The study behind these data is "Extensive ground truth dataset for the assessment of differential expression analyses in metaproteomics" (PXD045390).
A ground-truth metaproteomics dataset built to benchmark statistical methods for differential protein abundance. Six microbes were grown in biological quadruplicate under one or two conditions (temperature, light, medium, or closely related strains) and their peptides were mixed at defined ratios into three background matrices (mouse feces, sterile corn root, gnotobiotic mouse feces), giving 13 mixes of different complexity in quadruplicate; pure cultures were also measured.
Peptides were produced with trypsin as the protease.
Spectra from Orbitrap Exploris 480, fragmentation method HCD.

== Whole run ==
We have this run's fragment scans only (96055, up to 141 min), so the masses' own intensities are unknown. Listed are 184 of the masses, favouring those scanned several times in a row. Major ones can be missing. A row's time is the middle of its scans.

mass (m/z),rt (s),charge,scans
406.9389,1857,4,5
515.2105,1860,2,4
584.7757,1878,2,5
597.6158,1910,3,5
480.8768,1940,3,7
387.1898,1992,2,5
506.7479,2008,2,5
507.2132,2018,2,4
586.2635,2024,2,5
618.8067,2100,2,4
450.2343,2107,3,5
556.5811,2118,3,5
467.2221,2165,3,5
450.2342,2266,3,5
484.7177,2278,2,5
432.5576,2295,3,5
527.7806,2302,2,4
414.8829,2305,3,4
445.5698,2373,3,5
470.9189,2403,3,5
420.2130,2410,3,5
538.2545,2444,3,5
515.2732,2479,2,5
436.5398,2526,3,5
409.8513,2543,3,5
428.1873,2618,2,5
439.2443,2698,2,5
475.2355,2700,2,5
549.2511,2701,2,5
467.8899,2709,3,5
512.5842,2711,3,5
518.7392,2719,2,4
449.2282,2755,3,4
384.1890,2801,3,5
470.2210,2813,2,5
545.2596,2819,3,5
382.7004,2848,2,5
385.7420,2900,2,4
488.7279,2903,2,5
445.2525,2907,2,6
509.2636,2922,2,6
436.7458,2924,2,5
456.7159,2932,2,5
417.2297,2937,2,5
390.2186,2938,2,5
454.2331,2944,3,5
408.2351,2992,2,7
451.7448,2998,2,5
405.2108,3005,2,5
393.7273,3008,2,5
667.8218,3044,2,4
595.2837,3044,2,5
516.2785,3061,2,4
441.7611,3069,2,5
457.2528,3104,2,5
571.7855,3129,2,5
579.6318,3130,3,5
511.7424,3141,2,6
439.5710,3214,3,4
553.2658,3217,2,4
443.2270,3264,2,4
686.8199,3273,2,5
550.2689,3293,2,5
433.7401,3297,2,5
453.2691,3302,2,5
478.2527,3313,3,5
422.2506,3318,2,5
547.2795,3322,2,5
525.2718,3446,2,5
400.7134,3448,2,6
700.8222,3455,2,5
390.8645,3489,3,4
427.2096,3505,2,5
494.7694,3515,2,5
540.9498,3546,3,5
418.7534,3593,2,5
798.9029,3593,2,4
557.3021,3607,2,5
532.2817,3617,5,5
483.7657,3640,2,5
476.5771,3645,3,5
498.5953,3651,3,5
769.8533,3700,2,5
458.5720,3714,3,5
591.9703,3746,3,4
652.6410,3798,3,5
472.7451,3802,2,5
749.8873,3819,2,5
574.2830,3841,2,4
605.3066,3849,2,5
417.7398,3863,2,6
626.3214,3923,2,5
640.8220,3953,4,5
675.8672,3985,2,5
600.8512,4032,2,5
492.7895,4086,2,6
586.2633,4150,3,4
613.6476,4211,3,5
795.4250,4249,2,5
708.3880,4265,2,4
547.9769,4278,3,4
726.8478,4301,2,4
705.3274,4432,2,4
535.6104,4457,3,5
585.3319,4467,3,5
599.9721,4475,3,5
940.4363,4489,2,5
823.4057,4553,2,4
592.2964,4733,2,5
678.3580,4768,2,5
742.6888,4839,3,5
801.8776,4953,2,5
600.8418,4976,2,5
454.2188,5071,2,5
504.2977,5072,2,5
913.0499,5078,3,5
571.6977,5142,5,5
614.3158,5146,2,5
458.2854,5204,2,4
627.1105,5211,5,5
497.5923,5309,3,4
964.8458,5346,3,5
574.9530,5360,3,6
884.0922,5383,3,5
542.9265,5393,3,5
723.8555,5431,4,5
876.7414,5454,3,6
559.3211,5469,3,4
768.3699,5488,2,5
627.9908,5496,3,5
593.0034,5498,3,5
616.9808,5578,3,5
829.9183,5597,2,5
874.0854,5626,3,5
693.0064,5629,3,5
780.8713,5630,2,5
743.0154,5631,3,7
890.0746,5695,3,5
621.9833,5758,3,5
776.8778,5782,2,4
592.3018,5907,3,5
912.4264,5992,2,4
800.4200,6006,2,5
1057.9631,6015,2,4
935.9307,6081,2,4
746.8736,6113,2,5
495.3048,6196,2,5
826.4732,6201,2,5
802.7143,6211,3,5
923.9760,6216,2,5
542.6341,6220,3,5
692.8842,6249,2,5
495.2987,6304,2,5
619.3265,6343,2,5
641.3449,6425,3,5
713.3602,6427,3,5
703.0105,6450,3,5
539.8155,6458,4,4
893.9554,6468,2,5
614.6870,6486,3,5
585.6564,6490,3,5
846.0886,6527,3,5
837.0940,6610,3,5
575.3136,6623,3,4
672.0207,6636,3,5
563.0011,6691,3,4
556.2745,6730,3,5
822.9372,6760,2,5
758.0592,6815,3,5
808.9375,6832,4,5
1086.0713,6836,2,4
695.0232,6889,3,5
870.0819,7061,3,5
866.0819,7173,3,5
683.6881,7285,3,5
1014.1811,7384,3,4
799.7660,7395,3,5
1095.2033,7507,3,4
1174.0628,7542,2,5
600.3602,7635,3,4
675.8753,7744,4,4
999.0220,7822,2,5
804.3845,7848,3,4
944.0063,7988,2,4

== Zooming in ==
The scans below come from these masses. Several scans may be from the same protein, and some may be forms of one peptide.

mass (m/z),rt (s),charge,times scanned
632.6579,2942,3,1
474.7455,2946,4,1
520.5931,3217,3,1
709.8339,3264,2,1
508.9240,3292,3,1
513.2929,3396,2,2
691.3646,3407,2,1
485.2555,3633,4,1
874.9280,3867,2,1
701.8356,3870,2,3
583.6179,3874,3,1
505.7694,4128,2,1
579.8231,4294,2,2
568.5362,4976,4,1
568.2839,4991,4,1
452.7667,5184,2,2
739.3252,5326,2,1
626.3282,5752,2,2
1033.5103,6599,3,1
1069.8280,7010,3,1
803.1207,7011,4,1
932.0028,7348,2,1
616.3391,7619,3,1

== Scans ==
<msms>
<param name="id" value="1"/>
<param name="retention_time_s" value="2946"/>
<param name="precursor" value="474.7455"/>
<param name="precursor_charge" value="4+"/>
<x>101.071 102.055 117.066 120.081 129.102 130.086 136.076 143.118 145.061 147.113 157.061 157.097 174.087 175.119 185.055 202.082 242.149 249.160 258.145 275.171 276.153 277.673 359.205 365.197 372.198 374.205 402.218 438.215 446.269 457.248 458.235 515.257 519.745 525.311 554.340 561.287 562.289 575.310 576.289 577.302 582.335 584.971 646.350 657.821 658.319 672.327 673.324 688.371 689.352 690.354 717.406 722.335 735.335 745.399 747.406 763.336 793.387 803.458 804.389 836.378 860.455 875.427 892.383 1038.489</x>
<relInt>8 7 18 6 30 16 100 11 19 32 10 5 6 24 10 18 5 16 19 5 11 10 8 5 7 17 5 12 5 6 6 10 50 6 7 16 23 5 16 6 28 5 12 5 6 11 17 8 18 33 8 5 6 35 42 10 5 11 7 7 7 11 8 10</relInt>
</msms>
Proposed sequence: GSARPLYIYADRQEEK, probability 0.99
Peak assignments: 101.07 imm(Q), 102.06 imm(E), 117.07 a2+, 129.10 y1-H2O+, 130.09 y1-NH3+, 136.08 imm(Y), 145.06 b2+, 147.11 y1+, 258.15 y2-H2O+, 276.15 y2+, 372.20 b4+, 374.21 internal PLY, 438.22 y7++, 519.75 y8++, 554.34 a6+, 576.29 y9++, 582.34 b6+, 657.82 y10++, 658.32 y10++ 13C, 672.33 y5-NH3+, 689.35 y5+, 717.41 a7+, 745.40 b7+, 804.39 y6+, 875.43 y7+, 1038.49 y8+

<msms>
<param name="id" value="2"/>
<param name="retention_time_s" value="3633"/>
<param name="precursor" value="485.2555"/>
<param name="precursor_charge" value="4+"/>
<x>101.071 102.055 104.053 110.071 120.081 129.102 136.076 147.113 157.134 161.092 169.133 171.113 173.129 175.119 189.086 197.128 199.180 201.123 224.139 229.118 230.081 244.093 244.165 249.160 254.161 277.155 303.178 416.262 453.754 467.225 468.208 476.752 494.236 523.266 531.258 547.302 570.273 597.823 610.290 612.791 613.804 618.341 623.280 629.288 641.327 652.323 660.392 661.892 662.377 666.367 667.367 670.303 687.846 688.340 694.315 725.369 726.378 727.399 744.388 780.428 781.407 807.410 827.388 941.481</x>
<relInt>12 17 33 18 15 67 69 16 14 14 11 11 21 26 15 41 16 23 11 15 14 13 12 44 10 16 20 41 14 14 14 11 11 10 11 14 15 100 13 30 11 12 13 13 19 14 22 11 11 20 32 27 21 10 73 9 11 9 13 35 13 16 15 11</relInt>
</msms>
Proposed sequence: QLENMKPRPPEAMLQR, probability 0.98
Peak assignments: 101.07 a1+, 102.06 imm(E), 104.05 imm(M), 175.12 y1+, 224.14 b2-H2O+, 303.18 y2+, 416.26 y3+, 467.23 b4-H2O+, 468.21 b4-NH3+, 547.30 y4+, 597.82 y10++, 618.34 y5+, 652.32 b11-NH3++, 687.85 b12-NH3++, 727.40 y12++, 941.48 y8+

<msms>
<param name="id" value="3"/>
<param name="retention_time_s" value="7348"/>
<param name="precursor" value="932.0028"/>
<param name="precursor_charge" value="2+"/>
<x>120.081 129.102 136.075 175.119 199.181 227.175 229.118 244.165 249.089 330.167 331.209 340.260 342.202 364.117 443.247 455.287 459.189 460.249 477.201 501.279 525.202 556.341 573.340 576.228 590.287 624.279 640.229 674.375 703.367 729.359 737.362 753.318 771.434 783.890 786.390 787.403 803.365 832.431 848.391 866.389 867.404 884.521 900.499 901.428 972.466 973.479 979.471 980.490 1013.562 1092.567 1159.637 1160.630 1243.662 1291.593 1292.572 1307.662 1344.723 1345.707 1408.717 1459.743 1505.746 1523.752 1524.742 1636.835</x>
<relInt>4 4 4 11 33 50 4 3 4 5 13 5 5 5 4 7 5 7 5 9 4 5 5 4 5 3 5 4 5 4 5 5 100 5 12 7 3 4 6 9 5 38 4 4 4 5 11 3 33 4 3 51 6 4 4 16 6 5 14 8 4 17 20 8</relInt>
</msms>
Proposed sequence: ILLDTM(ox)FELPTLEGVR, probability 0.99
Peak assignments: 120.08 imm(F), 175.12 y1+, 199.18 a2+, 227.18 b2+, 229.12 internal LD, 249.09 internal TM(ox), 330.17 internal LDT, 331.21 y3+, 340.26 b3+, 342.20 internal LLD, 364.12 internal DTM(ox), 443.25 internal LLDT, 455.29 b4+, 460.25 y4+, 477.20 internal LDTM(ox), 525.20 internal TM(ox)FE, 556.34 b5+, 573.34 y5+, 674.38 y6+, 703.37 b6+, 771.43 y7+, 832.43 b7-H2O+, 884.52 y8+, 979.47 b8+, 1013.56 y9+, 1092.57 b9+, 1160.63 y10+, 1243.66 y11-CH4SO+, 1307.66 y11+, 1344.72 y12-CH4SO+, 1408.72 y12+, 1459.74 y13-CH4SO+, 1505.75 y13-H2O+, 1523.75 y13+, 1636.84 y14+

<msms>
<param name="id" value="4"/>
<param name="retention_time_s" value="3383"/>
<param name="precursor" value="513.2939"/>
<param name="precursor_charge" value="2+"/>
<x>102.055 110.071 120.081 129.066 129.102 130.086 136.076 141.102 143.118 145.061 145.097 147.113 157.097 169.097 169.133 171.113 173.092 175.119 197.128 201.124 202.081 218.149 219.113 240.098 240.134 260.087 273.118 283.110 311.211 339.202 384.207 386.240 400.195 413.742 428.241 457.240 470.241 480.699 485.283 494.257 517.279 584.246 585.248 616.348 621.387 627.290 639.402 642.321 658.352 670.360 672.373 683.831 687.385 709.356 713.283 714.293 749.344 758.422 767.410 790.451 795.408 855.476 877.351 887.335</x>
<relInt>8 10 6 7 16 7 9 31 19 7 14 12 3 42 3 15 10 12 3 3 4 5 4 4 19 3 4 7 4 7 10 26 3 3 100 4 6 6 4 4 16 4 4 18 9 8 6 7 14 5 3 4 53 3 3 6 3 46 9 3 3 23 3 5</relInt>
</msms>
Proposed sequence: VAPAAVMPAAK, probability 0.99
Peak assignments: 129.10 y1-H2O+, 130.09 y1-NH3+, 141.10 internal AP-CO, 143.12 a2+, 147.11 y1+, 169.10 internal AP, 171.11 b2+, 201.12 y2-NH3+, 218.15 y2+, 240.13 internal APA, 339.20 b4+, 386.24 y4+, 428.24 y9++, 470.24 internal PAAVM, 517.28 y5+, 616.35 y6+, 670.36 y7-NH3+, 687.39 y7+, 758.42 y8+, 855.48 y9+

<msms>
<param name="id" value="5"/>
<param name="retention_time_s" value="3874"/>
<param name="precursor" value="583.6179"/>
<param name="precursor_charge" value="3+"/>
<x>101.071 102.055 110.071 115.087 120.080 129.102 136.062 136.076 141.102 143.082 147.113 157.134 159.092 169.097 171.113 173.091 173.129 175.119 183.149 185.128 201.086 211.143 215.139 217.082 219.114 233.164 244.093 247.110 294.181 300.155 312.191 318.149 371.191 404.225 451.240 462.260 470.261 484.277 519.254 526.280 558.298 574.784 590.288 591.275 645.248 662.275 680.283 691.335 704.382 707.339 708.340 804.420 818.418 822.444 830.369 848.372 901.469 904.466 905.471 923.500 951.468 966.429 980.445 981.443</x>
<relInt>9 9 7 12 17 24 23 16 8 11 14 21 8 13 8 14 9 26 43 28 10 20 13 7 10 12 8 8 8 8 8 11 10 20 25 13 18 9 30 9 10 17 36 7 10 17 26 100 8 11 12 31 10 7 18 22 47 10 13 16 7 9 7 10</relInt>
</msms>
Proposed sequence: QYSETAPAPITADASAR, probability 0.99
Peak assignments: 101.07 a1+, 102.06 imm(E), 136.08 imm(Y), 141.10 internal AP-CO, 169.10 internal AP, 173.09 internal TA, 175.12 y1+, 183.15 internal PI-CO, 211.14 internal PI, 215.14 internal IT, 217.08 internal SE, 294.18 internal PIT-H2O, 312.19 internal PIT, 404.23 y4+, 451.24 y9++, 519.25 y5+, 526.28 y11-H2O++, 590.29 y6+, 662.28 b6-H2O+, 680.28 b6+, 691.34 y7+, 804.42 y8+, 830.37 b8-H2O+, 848.37 b8+, 901.47 y9+

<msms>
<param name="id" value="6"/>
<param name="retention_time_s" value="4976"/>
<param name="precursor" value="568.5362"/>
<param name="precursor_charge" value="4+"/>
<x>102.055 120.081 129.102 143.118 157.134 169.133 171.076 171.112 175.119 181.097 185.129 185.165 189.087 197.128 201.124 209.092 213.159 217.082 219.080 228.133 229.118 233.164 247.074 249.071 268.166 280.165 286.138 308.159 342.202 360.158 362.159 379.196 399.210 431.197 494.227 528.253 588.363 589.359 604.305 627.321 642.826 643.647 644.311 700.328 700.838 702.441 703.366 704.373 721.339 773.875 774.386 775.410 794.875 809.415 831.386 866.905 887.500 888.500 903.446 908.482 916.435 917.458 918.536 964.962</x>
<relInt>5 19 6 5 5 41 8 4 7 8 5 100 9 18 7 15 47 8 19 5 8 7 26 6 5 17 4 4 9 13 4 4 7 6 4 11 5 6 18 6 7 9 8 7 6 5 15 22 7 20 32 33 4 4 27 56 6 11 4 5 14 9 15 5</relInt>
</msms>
Proposed sequence: LVEPVADFDRPQEFVEHSR at M+1, probability 0.99
Peak assignments: 102.06 imm(E), 120.08 imm(F), 143.12 internal VA-CO, 169.13 internal PV-CO, 171.11 internal VA, 175.12 y1+, 185.17 a2+, 197.13 internal PV, 201.12 internal VE-CO, 213.16 b2+, 229.12 internal VE, 268.17 internal PVA, 286.14 internal VAD, 342.20 b3+, 399.21 y3+, 528.25 y4+, 627.32 y5+, 642.83 y10++, 643.65 y16+++, 773.88 y12++, 774.39 y6+, 831.39 y13++, 866.91 y14++, 916.44 y15++, 964.96 y16++

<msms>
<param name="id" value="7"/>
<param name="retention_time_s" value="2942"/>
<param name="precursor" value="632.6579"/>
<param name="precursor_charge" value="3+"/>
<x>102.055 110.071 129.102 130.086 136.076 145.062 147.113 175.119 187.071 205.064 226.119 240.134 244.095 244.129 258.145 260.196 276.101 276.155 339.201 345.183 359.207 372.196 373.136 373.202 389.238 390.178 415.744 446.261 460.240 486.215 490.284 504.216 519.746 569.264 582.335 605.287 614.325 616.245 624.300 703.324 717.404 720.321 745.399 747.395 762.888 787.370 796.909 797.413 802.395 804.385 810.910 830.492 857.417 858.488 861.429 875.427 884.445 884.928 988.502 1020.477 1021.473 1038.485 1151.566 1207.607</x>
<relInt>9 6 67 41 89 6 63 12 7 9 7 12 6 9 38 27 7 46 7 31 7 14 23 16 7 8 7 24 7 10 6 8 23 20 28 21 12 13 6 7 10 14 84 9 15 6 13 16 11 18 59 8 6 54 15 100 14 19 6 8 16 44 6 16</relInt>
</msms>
The same neutral mass as scan 1, in a different charge state and at about the same time. Recurring here: scan 1's b6+, b7+, y1+, y2+, y6+, y7+, y8+ and y8++.
Proposed sequence: GSARPLYIYADRQEEK, probability 0.99
Peak assignments: 102.06 imm(E), 129.10 y1-H2O+, 130.09 y1-NH3+, 136.08 imm(Y), 145.06 b2+, 147.11 y1+, 187.07 internal AD, 258.15 y2-H2O+, 276.16 y2+, 345.18 y5++, 372.20 b4+, 373.20 b7++, 519.75 y8++, 582.34 b6+, 717.40 a7+, 745.40 b7+, 762.89 y12++, 802.40 b14-NH3++, 804.39 y6+, 810.91 b14++, 830.49 a8+, 857.42 y7-H2O+, 858.49 b8+, 875.43 y7+, 1020.48 y8-H2O+, 1038.49 y8+, 1151.57 y9+, 1207.61 b11+

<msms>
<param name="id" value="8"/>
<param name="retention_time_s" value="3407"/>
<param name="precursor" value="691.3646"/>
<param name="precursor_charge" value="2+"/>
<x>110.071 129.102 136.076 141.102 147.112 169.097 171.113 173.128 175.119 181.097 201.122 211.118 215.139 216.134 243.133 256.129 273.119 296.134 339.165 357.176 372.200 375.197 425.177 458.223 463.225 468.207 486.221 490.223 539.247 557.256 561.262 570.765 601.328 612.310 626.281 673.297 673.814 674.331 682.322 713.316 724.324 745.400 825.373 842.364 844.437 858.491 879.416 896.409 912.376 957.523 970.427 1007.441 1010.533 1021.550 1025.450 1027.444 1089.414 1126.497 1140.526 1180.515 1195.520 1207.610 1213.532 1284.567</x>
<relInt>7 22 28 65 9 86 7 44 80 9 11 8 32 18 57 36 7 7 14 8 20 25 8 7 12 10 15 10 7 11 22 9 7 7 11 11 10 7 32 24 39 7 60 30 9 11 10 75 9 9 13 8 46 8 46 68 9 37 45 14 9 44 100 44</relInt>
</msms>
Relative to scan 7, this peptide measures about 514.24 Da lighter. Shared peaks include scan 7's b4+, b7+, b8+ and b11+.
Proposed sequence: GSARPLYIYADR, probability 0.90
Peak assignments: 136.08 imm(Y), 175.12 y1+, 273.12 y2-NH3+, 372.20 b4+, 745.40 b7+, 858.49 b8+, 1010.53 y8+, 1021.55 b9+, 1207.61 b11+
Probable co-eluting peptide: IEIGQESYGGSSR, charge 2, m/z 691.83; its peaks: 243.13 b2+, 463.23 y5+, 842.36 y8+, 970.43 y9+, 1027.44 y10+, 1140.53 y11+

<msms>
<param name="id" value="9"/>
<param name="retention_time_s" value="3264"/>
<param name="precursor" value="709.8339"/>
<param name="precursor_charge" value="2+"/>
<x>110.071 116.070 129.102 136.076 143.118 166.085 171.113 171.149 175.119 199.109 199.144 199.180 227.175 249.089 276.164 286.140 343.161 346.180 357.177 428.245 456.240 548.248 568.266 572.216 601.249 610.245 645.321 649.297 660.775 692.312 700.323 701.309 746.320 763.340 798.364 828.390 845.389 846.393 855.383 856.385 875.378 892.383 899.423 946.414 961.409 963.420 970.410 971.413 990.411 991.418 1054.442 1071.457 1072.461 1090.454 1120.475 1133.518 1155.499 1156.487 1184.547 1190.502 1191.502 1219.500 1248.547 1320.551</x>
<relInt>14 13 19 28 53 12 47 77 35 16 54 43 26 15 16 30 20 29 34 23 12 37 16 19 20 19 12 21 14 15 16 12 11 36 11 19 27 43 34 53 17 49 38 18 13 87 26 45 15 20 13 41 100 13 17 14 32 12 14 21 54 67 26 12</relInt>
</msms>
Proposed sequence: AVDGLAENTPEM(ox)R, probability 0.99
Peak assignments: 143.12 a2+, 171.11 b2+, 175.12 y1+, 286.14 b3+, 343.16 b4+, 357.18 internal DGLA, 456.24 b5+, 548.25 y4+, 649.30 y5+, 746.32 y6-NH3+, 763.34 y6+, 828.39 y7-CH4SO+, 892.38 y7+, 899.42 y8-CH4SO+, 963.42 y8+, 1133.52 y10+, 1184.55 y11-CH4SO+, 1248.55 y11+

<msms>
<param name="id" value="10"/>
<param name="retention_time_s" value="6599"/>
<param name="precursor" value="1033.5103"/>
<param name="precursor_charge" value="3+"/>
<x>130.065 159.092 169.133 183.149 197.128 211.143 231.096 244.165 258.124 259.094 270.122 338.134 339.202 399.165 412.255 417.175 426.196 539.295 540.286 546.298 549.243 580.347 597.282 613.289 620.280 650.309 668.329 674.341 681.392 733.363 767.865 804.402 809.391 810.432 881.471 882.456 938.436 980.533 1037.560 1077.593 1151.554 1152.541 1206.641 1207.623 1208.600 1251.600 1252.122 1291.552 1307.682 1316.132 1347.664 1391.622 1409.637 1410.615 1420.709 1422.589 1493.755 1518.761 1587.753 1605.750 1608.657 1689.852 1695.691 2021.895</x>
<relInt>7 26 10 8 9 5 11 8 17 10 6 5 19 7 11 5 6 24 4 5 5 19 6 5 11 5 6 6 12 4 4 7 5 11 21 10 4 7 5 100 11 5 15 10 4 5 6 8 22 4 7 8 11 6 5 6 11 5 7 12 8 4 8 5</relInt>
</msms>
Proposed sequence: EEPLQAEAAAHFDPVWTEPVAETPAPAPK, probability 0.99
Peak assignments: 159.09 imm(W), 169.13 internal PV-CO, 183.15 internal PL-CO, 197.13 internal PV, 211.14 internal PL, 231.10 a2+, 244.17 y2+, 259.09 b2+, 338.13 b3-H2O+, 339.20 internal PLQ, 399.17 internal WTE-H2O, 412.26 y4+, 417.18 internal WTE, 539.30 y11++, 580.35 y6+, 597.28 b5+, 650.31 b6-H2O+, 668.33 b6+, 681.39 y7+, 810.43 y8+, 881.47 y9+, 938.44 b17-NH3++, 980.53 y10+, 1077.59 y11+, 1206.64 y12+, 1251.60 y24++, 1307.68 y13+, 1391.62 b13-H2O+, 1409.64 b13+, 1420.71 y27++, 1493.76 y14+, 1587.75 b15-H2O+, 1605.75 b15+, 1689.85 y16+, 2021.90 b18+

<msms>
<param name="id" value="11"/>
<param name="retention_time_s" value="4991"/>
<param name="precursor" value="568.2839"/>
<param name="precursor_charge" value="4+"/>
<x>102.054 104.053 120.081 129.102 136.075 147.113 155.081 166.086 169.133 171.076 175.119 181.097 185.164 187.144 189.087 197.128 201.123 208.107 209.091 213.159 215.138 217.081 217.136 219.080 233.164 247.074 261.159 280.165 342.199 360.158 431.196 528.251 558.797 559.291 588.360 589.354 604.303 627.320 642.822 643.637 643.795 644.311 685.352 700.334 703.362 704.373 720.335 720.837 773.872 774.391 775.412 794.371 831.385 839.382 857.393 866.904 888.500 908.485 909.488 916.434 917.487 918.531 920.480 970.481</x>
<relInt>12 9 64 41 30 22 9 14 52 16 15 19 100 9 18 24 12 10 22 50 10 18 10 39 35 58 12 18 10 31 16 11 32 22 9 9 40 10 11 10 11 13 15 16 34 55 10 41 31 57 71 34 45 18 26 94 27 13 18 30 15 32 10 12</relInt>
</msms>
Proposed sequence: LVEPVADFDRPQEFVEHSR, probability 0.99
Peak assignments: 102.05 imm(E), 120.08 imm(F), 175.12 y1+, 185.16 a2+, 213.16 b2+, 342.20 b3+, 528.25 y4+, 627.32 y5+, 642.82 y10++, 643.64 y16+++, 700.33 y11++, 773.87 y12++, 774.39 y6+, 831.39 y13++, 866.90 y14++, 916.43 y15++

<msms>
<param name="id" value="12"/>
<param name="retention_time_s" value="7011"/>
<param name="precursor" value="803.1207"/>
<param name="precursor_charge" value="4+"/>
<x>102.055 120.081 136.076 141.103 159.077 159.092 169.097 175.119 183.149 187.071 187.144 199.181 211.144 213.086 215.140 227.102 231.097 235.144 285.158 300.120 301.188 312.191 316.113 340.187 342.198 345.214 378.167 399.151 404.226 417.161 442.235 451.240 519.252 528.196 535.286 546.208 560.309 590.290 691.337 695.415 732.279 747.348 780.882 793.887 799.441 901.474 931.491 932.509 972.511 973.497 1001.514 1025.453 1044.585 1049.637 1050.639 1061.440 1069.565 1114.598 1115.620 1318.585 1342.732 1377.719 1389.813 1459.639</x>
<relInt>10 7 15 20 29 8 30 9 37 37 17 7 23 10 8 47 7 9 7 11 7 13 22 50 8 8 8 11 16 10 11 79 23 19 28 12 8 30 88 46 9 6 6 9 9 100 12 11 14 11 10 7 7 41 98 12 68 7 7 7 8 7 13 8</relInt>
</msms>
Proposed sequence: DAETEWAEEELRQYSETAPAPITADASAR at M+2, probability 0.65; or DAETEWAEEELRQ(deam)YSETAPAPITADASAR at M+1, probability 0.35
Deamidation and a 13C precursor both add about 1 Da.
Peak assignments for the first candidate: 102.06 imm(E), 136.08 imm(Y), 141.10 internal AP-CO, 159.08 a2+, 159.09 imm(W), 169.10 internal AP, 175.12 y1+, 183.15 internal PI-CO, 187.07 b2+, 187.14 internal IT-CO, 211.14 internal PI, 213.09 internal ET-H2O, 215.14 internal IT, 231.10 internal ET, 312.19 internal PIT, 316.11 b3+, 399.15 b4-H2O+, 404.23 y4+, 417.16 b4+, 442.24 y9-H2O++, 451.24 y9++, 519.25 y5+, 528.20 b5-H2O+, 535.29 y11++, 546.21 b5+, 590.29 y6+, 691.34 y7+, 732.28 b6+, 901.47 y9+, 972.51 y10+, 1061.44 b18-NH3++, 1069.57 y11+, 1459.64 b12+

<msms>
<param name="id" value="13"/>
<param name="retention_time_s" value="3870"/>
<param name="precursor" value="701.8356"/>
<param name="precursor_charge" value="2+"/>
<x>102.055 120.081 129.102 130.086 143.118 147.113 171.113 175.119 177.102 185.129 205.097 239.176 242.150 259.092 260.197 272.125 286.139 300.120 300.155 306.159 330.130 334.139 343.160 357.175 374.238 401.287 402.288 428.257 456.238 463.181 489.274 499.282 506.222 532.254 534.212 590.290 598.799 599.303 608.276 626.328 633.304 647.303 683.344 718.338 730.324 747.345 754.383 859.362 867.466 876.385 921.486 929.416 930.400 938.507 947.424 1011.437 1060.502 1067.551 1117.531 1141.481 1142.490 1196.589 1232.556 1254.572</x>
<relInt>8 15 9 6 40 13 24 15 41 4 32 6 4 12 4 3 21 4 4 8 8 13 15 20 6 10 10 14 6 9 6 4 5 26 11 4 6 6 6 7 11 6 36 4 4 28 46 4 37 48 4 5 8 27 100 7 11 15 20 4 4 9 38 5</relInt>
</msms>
Compared with scan 9, this peptide measures about 16.00 Da lighter. The peaks in common include scan 9's b2+, b3+, b4+ and y1+. Moved by the same mass: scan 9's y4+ to 532.25, y5+ to 633.30, y6+ to 747.35, y7+ to 876.39, y8+ to 947.42.
Proposed sequence: AVDGLAENTPEMR, probability 0.99
Peak assignments: 102.06 imm(E), 143.12 a2+, 171.11 b2+, 175.12 y1+, 185.13 internal LA, 242.15 internal GLA, 272.13 internal VDG, 286.14 b3+, 306.16 y2+, 343.16 b4+, 357.18 internal DGLA, 532.25 y4+, 633.30 y5+, 730.32 y6-NH3+, 747.35 y6+, 859.36 y7-NH3+, 876.39 y7+, 929.42 y8-H2O+, 930.40 y8-NH3+, 947.42 y8+, 1060.50 y9+, 1117.53 y10+, 1232.56 y11+

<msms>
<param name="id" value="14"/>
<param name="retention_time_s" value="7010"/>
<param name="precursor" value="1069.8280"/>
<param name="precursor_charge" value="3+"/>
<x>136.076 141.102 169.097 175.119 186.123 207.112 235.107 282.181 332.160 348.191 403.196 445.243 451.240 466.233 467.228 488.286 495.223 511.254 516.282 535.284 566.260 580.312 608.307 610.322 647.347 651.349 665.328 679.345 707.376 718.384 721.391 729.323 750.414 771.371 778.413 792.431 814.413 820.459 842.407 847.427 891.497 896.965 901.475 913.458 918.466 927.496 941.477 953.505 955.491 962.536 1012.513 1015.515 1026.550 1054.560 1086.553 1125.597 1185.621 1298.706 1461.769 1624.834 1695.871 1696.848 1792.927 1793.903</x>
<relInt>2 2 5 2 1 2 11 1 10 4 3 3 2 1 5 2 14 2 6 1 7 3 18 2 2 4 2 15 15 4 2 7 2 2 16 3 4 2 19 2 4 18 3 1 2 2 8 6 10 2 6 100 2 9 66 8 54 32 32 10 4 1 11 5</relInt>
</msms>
Compared with scan 5, the neutral mass is about 1458.63 Da heavier. Shared peaks include that scan's y1+, y9+ and y9++.
Proposed sequence: DAETEWAEEELRQYSETAPAPITADASAR, probability 0.60
Peak assignments: 136.08 imm(Y), 175.12 y1+, 451.24 y9++, 535.28 y11++, 901.48 y9+, 955.49 y10-NH3+
Probable co-eluting peptide: YALPAYYIVAPAEASSNLAR, charge 2, m/z 1070.56; its peaks: 235.11 b2+, 348.19 b3+, 445.24 b4+, 516.28 b5+, 647.35 y6+, 679.35 b6+, 718.38 y7+, 842.41 b7+, 847.43 y8+, 918.47 y9+, 1015.52 y10+, 1054.56 b9+, 1086.55 y11+, 1125.60 b10+, 1185.62 y12+, 1298.71 y13+, 1461.77 y14+, 1624.83 y15+, 1695.87 y16+, 1792.93 y17+

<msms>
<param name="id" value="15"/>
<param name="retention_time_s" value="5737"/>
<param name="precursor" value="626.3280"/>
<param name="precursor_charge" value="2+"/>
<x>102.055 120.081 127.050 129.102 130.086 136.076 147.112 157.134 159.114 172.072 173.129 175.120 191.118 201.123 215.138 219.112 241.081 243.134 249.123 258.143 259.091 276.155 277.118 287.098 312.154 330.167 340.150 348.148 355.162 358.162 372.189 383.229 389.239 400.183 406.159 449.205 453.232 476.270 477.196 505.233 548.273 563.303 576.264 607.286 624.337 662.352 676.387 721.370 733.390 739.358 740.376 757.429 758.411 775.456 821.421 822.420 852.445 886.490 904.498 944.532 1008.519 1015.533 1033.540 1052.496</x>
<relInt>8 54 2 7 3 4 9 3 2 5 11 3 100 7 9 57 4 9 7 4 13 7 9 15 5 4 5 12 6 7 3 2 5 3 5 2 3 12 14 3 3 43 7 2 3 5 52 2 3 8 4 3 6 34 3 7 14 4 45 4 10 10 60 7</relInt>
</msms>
Proposed sequence: AFEEVISSLEK, probability 0.99
Peak assignments: 102.06 imm(E), 120.08 imm(F), 129.10 y1-H2O+, 130.09 y1-NH3+, 147.11 y1+, 173.13 internal IS-CO, 191.12 a2+, 201.12 internal IS, 215.14 internal LE-CO, 219.11 b2+, 241.08 internal EE-H2O, 243.13 internal LE, 249.12 internal FE-CO, 258.14 y2-H2O+, 259.09 internal EE, 276.16 y2+, 277.12 internal FE, 312.15 internal SLE-H2O, 330.17 internal SLE, 340.15 internal EEV-H2O, 358.16 internal EEV, 389.24 y3+, 406.16 internal FEE, 449.21 a4+, 476.27 y4+, 477.20 b4+, 548.27 a5+, 563.30 y5+, 576.26 b5+, 676.39 y6+, 775.46 y7+, 886.49 y8-H2O+, 904.50 y8+, 1015.53 y9-H2O+, 1033.54 y9+
Probable co-eluting peptide: GNDILDYISNK, charge 2, m/z 626.31; its peaks: 172.07 b2+, 287.10 b3+, 400.18 b4+, 624.34 y5+, 739.36 y6+, 852.45 y7+

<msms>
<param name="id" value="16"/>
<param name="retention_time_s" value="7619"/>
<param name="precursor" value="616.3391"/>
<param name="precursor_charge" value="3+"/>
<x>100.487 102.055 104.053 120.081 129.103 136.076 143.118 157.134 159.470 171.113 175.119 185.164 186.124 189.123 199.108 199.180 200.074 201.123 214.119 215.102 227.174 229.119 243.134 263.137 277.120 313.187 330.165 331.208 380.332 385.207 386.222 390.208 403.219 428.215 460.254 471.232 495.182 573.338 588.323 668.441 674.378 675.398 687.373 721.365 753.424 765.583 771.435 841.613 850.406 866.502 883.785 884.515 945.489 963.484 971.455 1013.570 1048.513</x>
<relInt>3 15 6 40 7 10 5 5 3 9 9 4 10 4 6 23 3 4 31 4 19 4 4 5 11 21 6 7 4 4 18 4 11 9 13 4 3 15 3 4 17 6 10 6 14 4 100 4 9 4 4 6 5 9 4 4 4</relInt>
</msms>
Compared with scan 3, the neutral mass is about 16.00 Da lighter. The peaks in common include that scan's y1+, y3+, y4+, y5+, y6+, y7+, y8+ and y9+. Moved by the same mass: that scan's b6+ to 687.37, b8+ to 963.48.
Proposed sequence: ILLDTMFELPTLEGVR, probability 0.99
Peak assignments: 102.06 imm(E), 104.05 imm(M), 120.08 imm(F), 171.11 internal PT-CO, 175.12 y1+, 199.11 internal PT, 199.18 a2+, 201.12 internal LD-CO, 227.17 b2+, 229.12 internal LD, 243.13 internal EL, 277.12 internal FE, 330.17 internal LDT, 331.21 y3+, 386.22 y7++, 460.25 y4+, 573.34 y5+, 674.38 y6+, 687.37 b6+, 753.42 y7-H2O+, 771.44 y7+, 866.50 y8-H2O+, 884.52 y8+, 945.49 b8-H2O+, 963.48 b8+, 1013.57 y9+

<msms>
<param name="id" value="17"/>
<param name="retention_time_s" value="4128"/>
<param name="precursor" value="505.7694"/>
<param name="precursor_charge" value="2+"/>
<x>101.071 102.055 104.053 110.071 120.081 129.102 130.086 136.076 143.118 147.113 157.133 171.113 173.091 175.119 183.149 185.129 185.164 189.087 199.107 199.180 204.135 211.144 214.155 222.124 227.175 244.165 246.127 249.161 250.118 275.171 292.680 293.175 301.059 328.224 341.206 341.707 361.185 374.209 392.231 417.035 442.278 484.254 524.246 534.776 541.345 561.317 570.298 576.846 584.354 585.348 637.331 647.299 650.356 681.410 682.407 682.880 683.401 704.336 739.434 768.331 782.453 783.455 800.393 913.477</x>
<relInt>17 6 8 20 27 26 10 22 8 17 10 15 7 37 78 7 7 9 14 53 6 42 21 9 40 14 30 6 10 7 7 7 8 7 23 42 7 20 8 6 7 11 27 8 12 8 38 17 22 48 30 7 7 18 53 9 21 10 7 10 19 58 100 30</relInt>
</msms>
Relative to scan 8, the neutral mass is about 371.19 Da lighter. Shared peaks include that scan's y1+. Shifted by that mass: scan 8's b7+ to 374.21 (b3+ here), b9+ to 650.36 (b5+ here).
Proposed sequence: PLYIYADR, probability 0.99
Peak assignments: 136.08 imm(Y), 175.12 y1+, 183.15 a2+, 211.14 b2+, 361.19 y3+, 374.21 b3+, 524.25 y4+, 637.33 y5+, 650.36 b5+, 800.39 y6+, 913.48 y7+

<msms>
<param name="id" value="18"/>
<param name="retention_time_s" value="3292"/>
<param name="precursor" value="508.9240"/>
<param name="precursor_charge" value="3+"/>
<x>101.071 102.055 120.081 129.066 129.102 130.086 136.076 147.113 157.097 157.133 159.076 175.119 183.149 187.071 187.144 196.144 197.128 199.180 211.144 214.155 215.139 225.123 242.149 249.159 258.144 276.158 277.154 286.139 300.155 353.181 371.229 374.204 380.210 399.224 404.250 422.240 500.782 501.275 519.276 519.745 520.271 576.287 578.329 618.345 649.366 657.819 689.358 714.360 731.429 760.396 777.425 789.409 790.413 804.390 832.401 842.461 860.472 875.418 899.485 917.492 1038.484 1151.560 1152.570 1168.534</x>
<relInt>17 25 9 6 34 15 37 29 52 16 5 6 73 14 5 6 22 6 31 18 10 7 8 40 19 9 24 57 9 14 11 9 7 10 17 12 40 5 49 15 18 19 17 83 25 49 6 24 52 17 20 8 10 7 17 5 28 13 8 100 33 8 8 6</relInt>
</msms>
Compared with scan 7, this peptide measures about 371.20 Da lighter. The peaks in common include scan 7's y1+, y2+, y6+, y7+, y8+, y8++ and y9+. Moved by the same mass: that scan's b7+ to 374.20 (b3+ here).
Proposed sequence: PLYIYADRQEEK, probability 0.90
Peak assignments: 101.07 imm(Q), 102.06 imm(E), 129.10 y1-H2O+, 130.09 y1-NH3+, 136.08 imm(Y), 147.11 y1+, 183.15 a2+, 211.14 b2+, 258.14 y2-H2O+, 276.16 y2+, 374.20 b3+, 519.75 y8++, 576.29 y9++, 657.82 y10++, 689.36 y5+, 714.36 y11++, 804.39 y6+, 875.42 y7+, 1038.48 y8+, 1151.56 y9+, 1152.57 y9+ 13C

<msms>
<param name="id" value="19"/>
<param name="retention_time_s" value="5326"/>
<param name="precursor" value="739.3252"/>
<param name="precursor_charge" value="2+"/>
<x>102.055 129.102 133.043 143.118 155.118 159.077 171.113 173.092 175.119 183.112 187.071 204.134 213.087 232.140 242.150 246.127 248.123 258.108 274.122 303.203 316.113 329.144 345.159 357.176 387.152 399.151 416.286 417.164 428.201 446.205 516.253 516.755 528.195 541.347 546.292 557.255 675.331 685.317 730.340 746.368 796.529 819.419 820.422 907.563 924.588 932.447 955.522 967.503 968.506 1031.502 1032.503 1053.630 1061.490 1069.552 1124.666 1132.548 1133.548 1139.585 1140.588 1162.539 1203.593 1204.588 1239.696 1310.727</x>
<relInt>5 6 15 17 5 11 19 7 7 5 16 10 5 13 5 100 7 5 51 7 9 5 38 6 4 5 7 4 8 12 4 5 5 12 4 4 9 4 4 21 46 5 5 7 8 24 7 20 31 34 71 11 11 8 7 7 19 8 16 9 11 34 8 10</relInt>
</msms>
Proposed sequence: DAETEWAEEELR, probability 0.99
Peak assignments: 102.06 imm(E), 159.08 a2+, 175.12 y1+, 187.07 b2+, 316.11 b3+, 399.15 b4-H2O+, 417.16 b4+, 528.20 b5-H2O+, 546.29 y4+, 675.33 y5+, 746.37 y6+, 932.45 y7+, 1061.49 y8+, 1162.54 y9+
Probable co-eluting peptide: C(cam)IATPDM(ox)MPLVGR, charge 2, m/z 738.85; its peaks: 232.14 y2+, 274.12 b2+, 345.16 b3+, 446.21 b4+, 541.35 y5+, 819.42 y7+, 1031.50 y9+, 1132.55 y10+, 1203.59 y11+

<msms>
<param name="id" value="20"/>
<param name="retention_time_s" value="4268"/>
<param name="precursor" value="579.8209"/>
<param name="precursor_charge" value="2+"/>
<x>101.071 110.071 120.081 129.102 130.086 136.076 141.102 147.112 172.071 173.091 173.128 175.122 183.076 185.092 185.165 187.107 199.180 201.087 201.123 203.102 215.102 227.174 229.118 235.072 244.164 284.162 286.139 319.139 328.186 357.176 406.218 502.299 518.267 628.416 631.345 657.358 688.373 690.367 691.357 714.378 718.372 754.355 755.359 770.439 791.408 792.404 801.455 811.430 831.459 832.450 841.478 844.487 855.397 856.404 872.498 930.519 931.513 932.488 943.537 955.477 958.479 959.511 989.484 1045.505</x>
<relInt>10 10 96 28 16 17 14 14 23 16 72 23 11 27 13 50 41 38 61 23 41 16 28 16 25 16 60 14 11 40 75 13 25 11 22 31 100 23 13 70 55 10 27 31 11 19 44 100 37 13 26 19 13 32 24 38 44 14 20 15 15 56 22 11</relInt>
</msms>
Proposed sequence: EVVISEEVVR, probability 0.95
Peak assignments: 175.12 y1+, 201.12 a2+, 229.12 b2+, 328.19 b3+, 502.30 y4+, 631.35 y5+, 657.36 b6+, 718.37 y6+, 831.46 y7+, 930.52 y8+
Probable co-eluting peptide: DVAALGITNQR, charge 2, m/z 579.32; its peaks: 215.10 b2+, 286.14 b3+, 357.18 b4+, 518.27 y4+, 688.37 y6+, 801.46 y7+, 872.50 y8+, 943.54 y9+

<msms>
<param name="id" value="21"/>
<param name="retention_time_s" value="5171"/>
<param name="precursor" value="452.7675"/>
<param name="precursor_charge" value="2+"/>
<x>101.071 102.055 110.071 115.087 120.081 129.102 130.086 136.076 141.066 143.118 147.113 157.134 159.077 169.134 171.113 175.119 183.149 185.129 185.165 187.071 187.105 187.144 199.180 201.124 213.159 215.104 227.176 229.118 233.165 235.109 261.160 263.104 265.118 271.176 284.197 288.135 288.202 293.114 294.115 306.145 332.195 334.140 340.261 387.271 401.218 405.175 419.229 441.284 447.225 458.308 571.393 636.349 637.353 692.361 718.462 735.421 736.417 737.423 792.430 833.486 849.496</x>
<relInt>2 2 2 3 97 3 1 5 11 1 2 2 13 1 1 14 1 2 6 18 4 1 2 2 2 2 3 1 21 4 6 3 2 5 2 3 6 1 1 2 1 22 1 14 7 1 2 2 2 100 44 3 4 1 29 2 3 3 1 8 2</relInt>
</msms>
Proposed sequence: ADFIAVIR, probability 0.99
Peak assignments: 120.08 imm(F), 143.12 internal AV-CO, 157.13 internal IA-CO, 159.08 a2+, 171.11 internal AV, 175.12 y1+, 185.13 internal IA, 185.17 internal VI-CO, 187.07 b2+, 213.16 internal VI, 233.17 internal FI-CO, 235.11 internal DF-CO, 261.16 internal FI, 263.10 internal DF, 271.18 y2-NH3+, 284.20 internal IAV, 288.20 y2+, 306.15 a3+, 332.20 internal FIA, 334.14 b3+, 387.27 y3+, 419.23 a4+, 441.28 y4-NH3+, 447.23 b4+, 458.31 y4+, 571.39 y5+, 718.46 y6+, 833.49 y7+

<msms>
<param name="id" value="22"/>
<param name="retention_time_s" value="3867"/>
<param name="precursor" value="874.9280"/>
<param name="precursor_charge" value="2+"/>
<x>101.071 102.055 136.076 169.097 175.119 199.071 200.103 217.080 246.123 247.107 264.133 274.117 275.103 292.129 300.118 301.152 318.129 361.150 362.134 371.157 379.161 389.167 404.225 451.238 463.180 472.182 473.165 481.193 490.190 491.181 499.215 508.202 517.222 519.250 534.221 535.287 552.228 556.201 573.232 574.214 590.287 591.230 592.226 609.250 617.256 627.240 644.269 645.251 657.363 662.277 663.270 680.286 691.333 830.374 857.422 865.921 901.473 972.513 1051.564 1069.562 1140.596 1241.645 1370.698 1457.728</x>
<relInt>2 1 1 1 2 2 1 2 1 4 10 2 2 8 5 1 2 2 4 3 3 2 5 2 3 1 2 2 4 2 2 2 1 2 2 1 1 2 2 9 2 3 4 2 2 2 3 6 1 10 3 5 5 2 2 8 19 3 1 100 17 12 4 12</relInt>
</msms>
Same neutral mass as scan 5, in a different charge state and at about the same time. Recurring here: that scan's b6+, y1+, y4+, y5+, y6+, y7+, y9+ and y9++.
Proposed sequence: QYSETAPAPITADASAR, probability 0.99
Peak assignments: 101.07 a1+, 102.06 imm(E), 136.08 imm(Y), 169.10 internal AP, 175.12 y1+, 199.07 internal SE-H2O, 217.08 internal SE, 264.13 a2+, 274.12 b2-H2O+, 275.10 b2-NH3+, 292.13 b2+, 300.12 internal SET-H2O, 318.13 internal SET, 361.15 b3-H2O+, 362.13 b3-NH3+, 379.16 b3+, 389.17 internal SETA, 404.23 y4+, 451.24 y9++, 481.19 internal YSET, 490.19 b4-H2O+, 491.18 b4-NH3+, 508.20 b4+, 519.25 y5+, 535.29 y11++, 590.29 y6+, 592.23 b5-NH3+, 609.25 b5+, 662.28 b6-H2O+, 680.29 b6+, 691.33 y7+, 830.37 b8-H2O+, 865.92 parent-H2O++, 901.47 y9+, 972.51 y10+, 1051.56 y11-H2O+, 1069.56 y11+, 1140.60 y12+, 1241.65 y13+, 1370.70 y14+, 1457.73 y15+

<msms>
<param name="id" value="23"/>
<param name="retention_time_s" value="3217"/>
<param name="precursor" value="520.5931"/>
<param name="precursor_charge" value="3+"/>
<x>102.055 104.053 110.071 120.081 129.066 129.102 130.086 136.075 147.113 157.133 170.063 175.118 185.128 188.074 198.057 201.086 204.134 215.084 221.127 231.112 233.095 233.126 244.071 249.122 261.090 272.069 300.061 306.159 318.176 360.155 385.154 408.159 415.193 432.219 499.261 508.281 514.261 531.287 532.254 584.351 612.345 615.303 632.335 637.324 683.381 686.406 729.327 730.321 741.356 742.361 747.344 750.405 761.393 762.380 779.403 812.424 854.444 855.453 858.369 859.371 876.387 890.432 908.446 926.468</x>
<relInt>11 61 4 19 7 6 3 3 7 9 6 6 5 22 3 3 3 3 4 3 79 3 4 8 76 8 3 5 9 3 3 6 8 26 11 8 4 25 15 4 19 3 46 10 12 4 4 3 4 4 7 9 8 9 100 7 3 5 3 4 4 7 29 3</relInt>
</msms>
Proposed sequence: RAVDGLAENTPEMR at M+1, probability 0.99
Peak assignments: 102.06 imm(E), 104.05 imm(M), 175.12 y1+, 306.16 y2+, 499.26 b5+, 514.26 b10++, 532.25 y4+, 584.35 a6+, 612.35 b6+, 683.38 b7+, 729.33 y6-H2O+, 730.32 y6-NH3+, 747.34 y6+, 812.42 b8+, 858.37 y7-H2O+, 859.37 y7-H2O+ 13C, 876.39 y7+, 926.47 b9+

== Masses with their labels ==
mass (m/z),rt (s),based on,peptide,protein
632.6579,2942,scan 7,GSARPLYIYADRQEEK,clpX
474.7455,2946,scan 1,GSARPLYIYADRQEEK,clpX
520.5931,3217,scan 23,RAVDGLAENTPEMR at M+1,Transmembrane protein (Q1MCS3)
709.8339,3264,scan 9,AVDGLAENTPEM(ox)R,Transmembrane protein (Q1MCS3)
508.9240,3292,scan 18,PLYIYADRQEEK,clpX
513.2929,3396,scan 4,VAPAAVMPAAK,Transmembrane protein (Q1MCS3)
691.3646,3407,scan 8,GSARPLYIYADR,clpX
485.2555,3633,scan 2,QLENMKPRPPEAMLQR,Transmembrane protein (Q1MCS3)
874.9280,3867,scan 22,QYSETAPAPITADASAR,Transmembrane protein (Q1MCS3)
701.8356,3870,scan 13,AVDGLAENTPEMR,Transmembrane protein (Q1MCS3)
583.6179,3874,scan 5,QYSETAPAPITADASAR,Transmembrane protein (Q1MCS3)
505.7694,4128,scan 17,PLYIYADR,clpX
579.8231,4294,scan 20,EVVISEEVVR,clpX
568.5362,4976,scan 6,LVEPVADFDRPQEFVEHSR at M+1,Transmembrane protein (Q1MCS3)
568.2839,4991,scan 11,LVEPVADFDRPQEFVEHSR,Transmembrane protein (Q1MCS3)
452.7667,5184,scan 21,ADFIAVIR,Transmembrane protein (Q1MCS3)
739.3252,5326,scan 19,DAETEWAEEELR,Transmembrane protein (Q1MCS3)
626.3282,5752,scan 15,AFEEVISSLEK,Transmembrane protein (Q1MCS3)
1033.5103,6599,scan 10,EEPLQAEAAAHFDPVWTEPVAETPAPAPK,Transmembrane protein (Q1MCS3)
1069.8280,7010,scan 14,DAETEWAEEELRQYSETAPAPITADASAR (uncertain),"Transmembrane protein (Q1MCS3), if the peptide is right"
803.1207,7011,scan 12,DAETEWAEEELRQYSETAPAPITADASAR at M+2 (uncertain),Transmembrane protein (Q1MCS3)
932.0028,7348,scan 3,ILLDTM(ox)FELPTLEGVR,clpX
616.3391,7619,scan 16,ILLDTMFELPTLEGVR,clpX

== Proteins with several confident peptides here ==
- Scans 1, 3, 7, 8, 16, 17, 18 and 20: 6 peptides of ATP-dependent Clp protease ATP-binding subunit ClpX (clpX, Q1MIM6, Rhizobium johnstonii). These scans cover residues 379-420 of its 425 residues.
- Scans 2, 4, 5, 6, 9, 10, 11, 12, 13, 15, 19, 21, 22 and 23: 11 peptides of Transmembrane protein (RL3767, Q1MCS3, Rhizobium johnstonii). These scans cover residues 2-23, 37-52 and 282-380 of its 851 residues. Scan 14 may belong here too.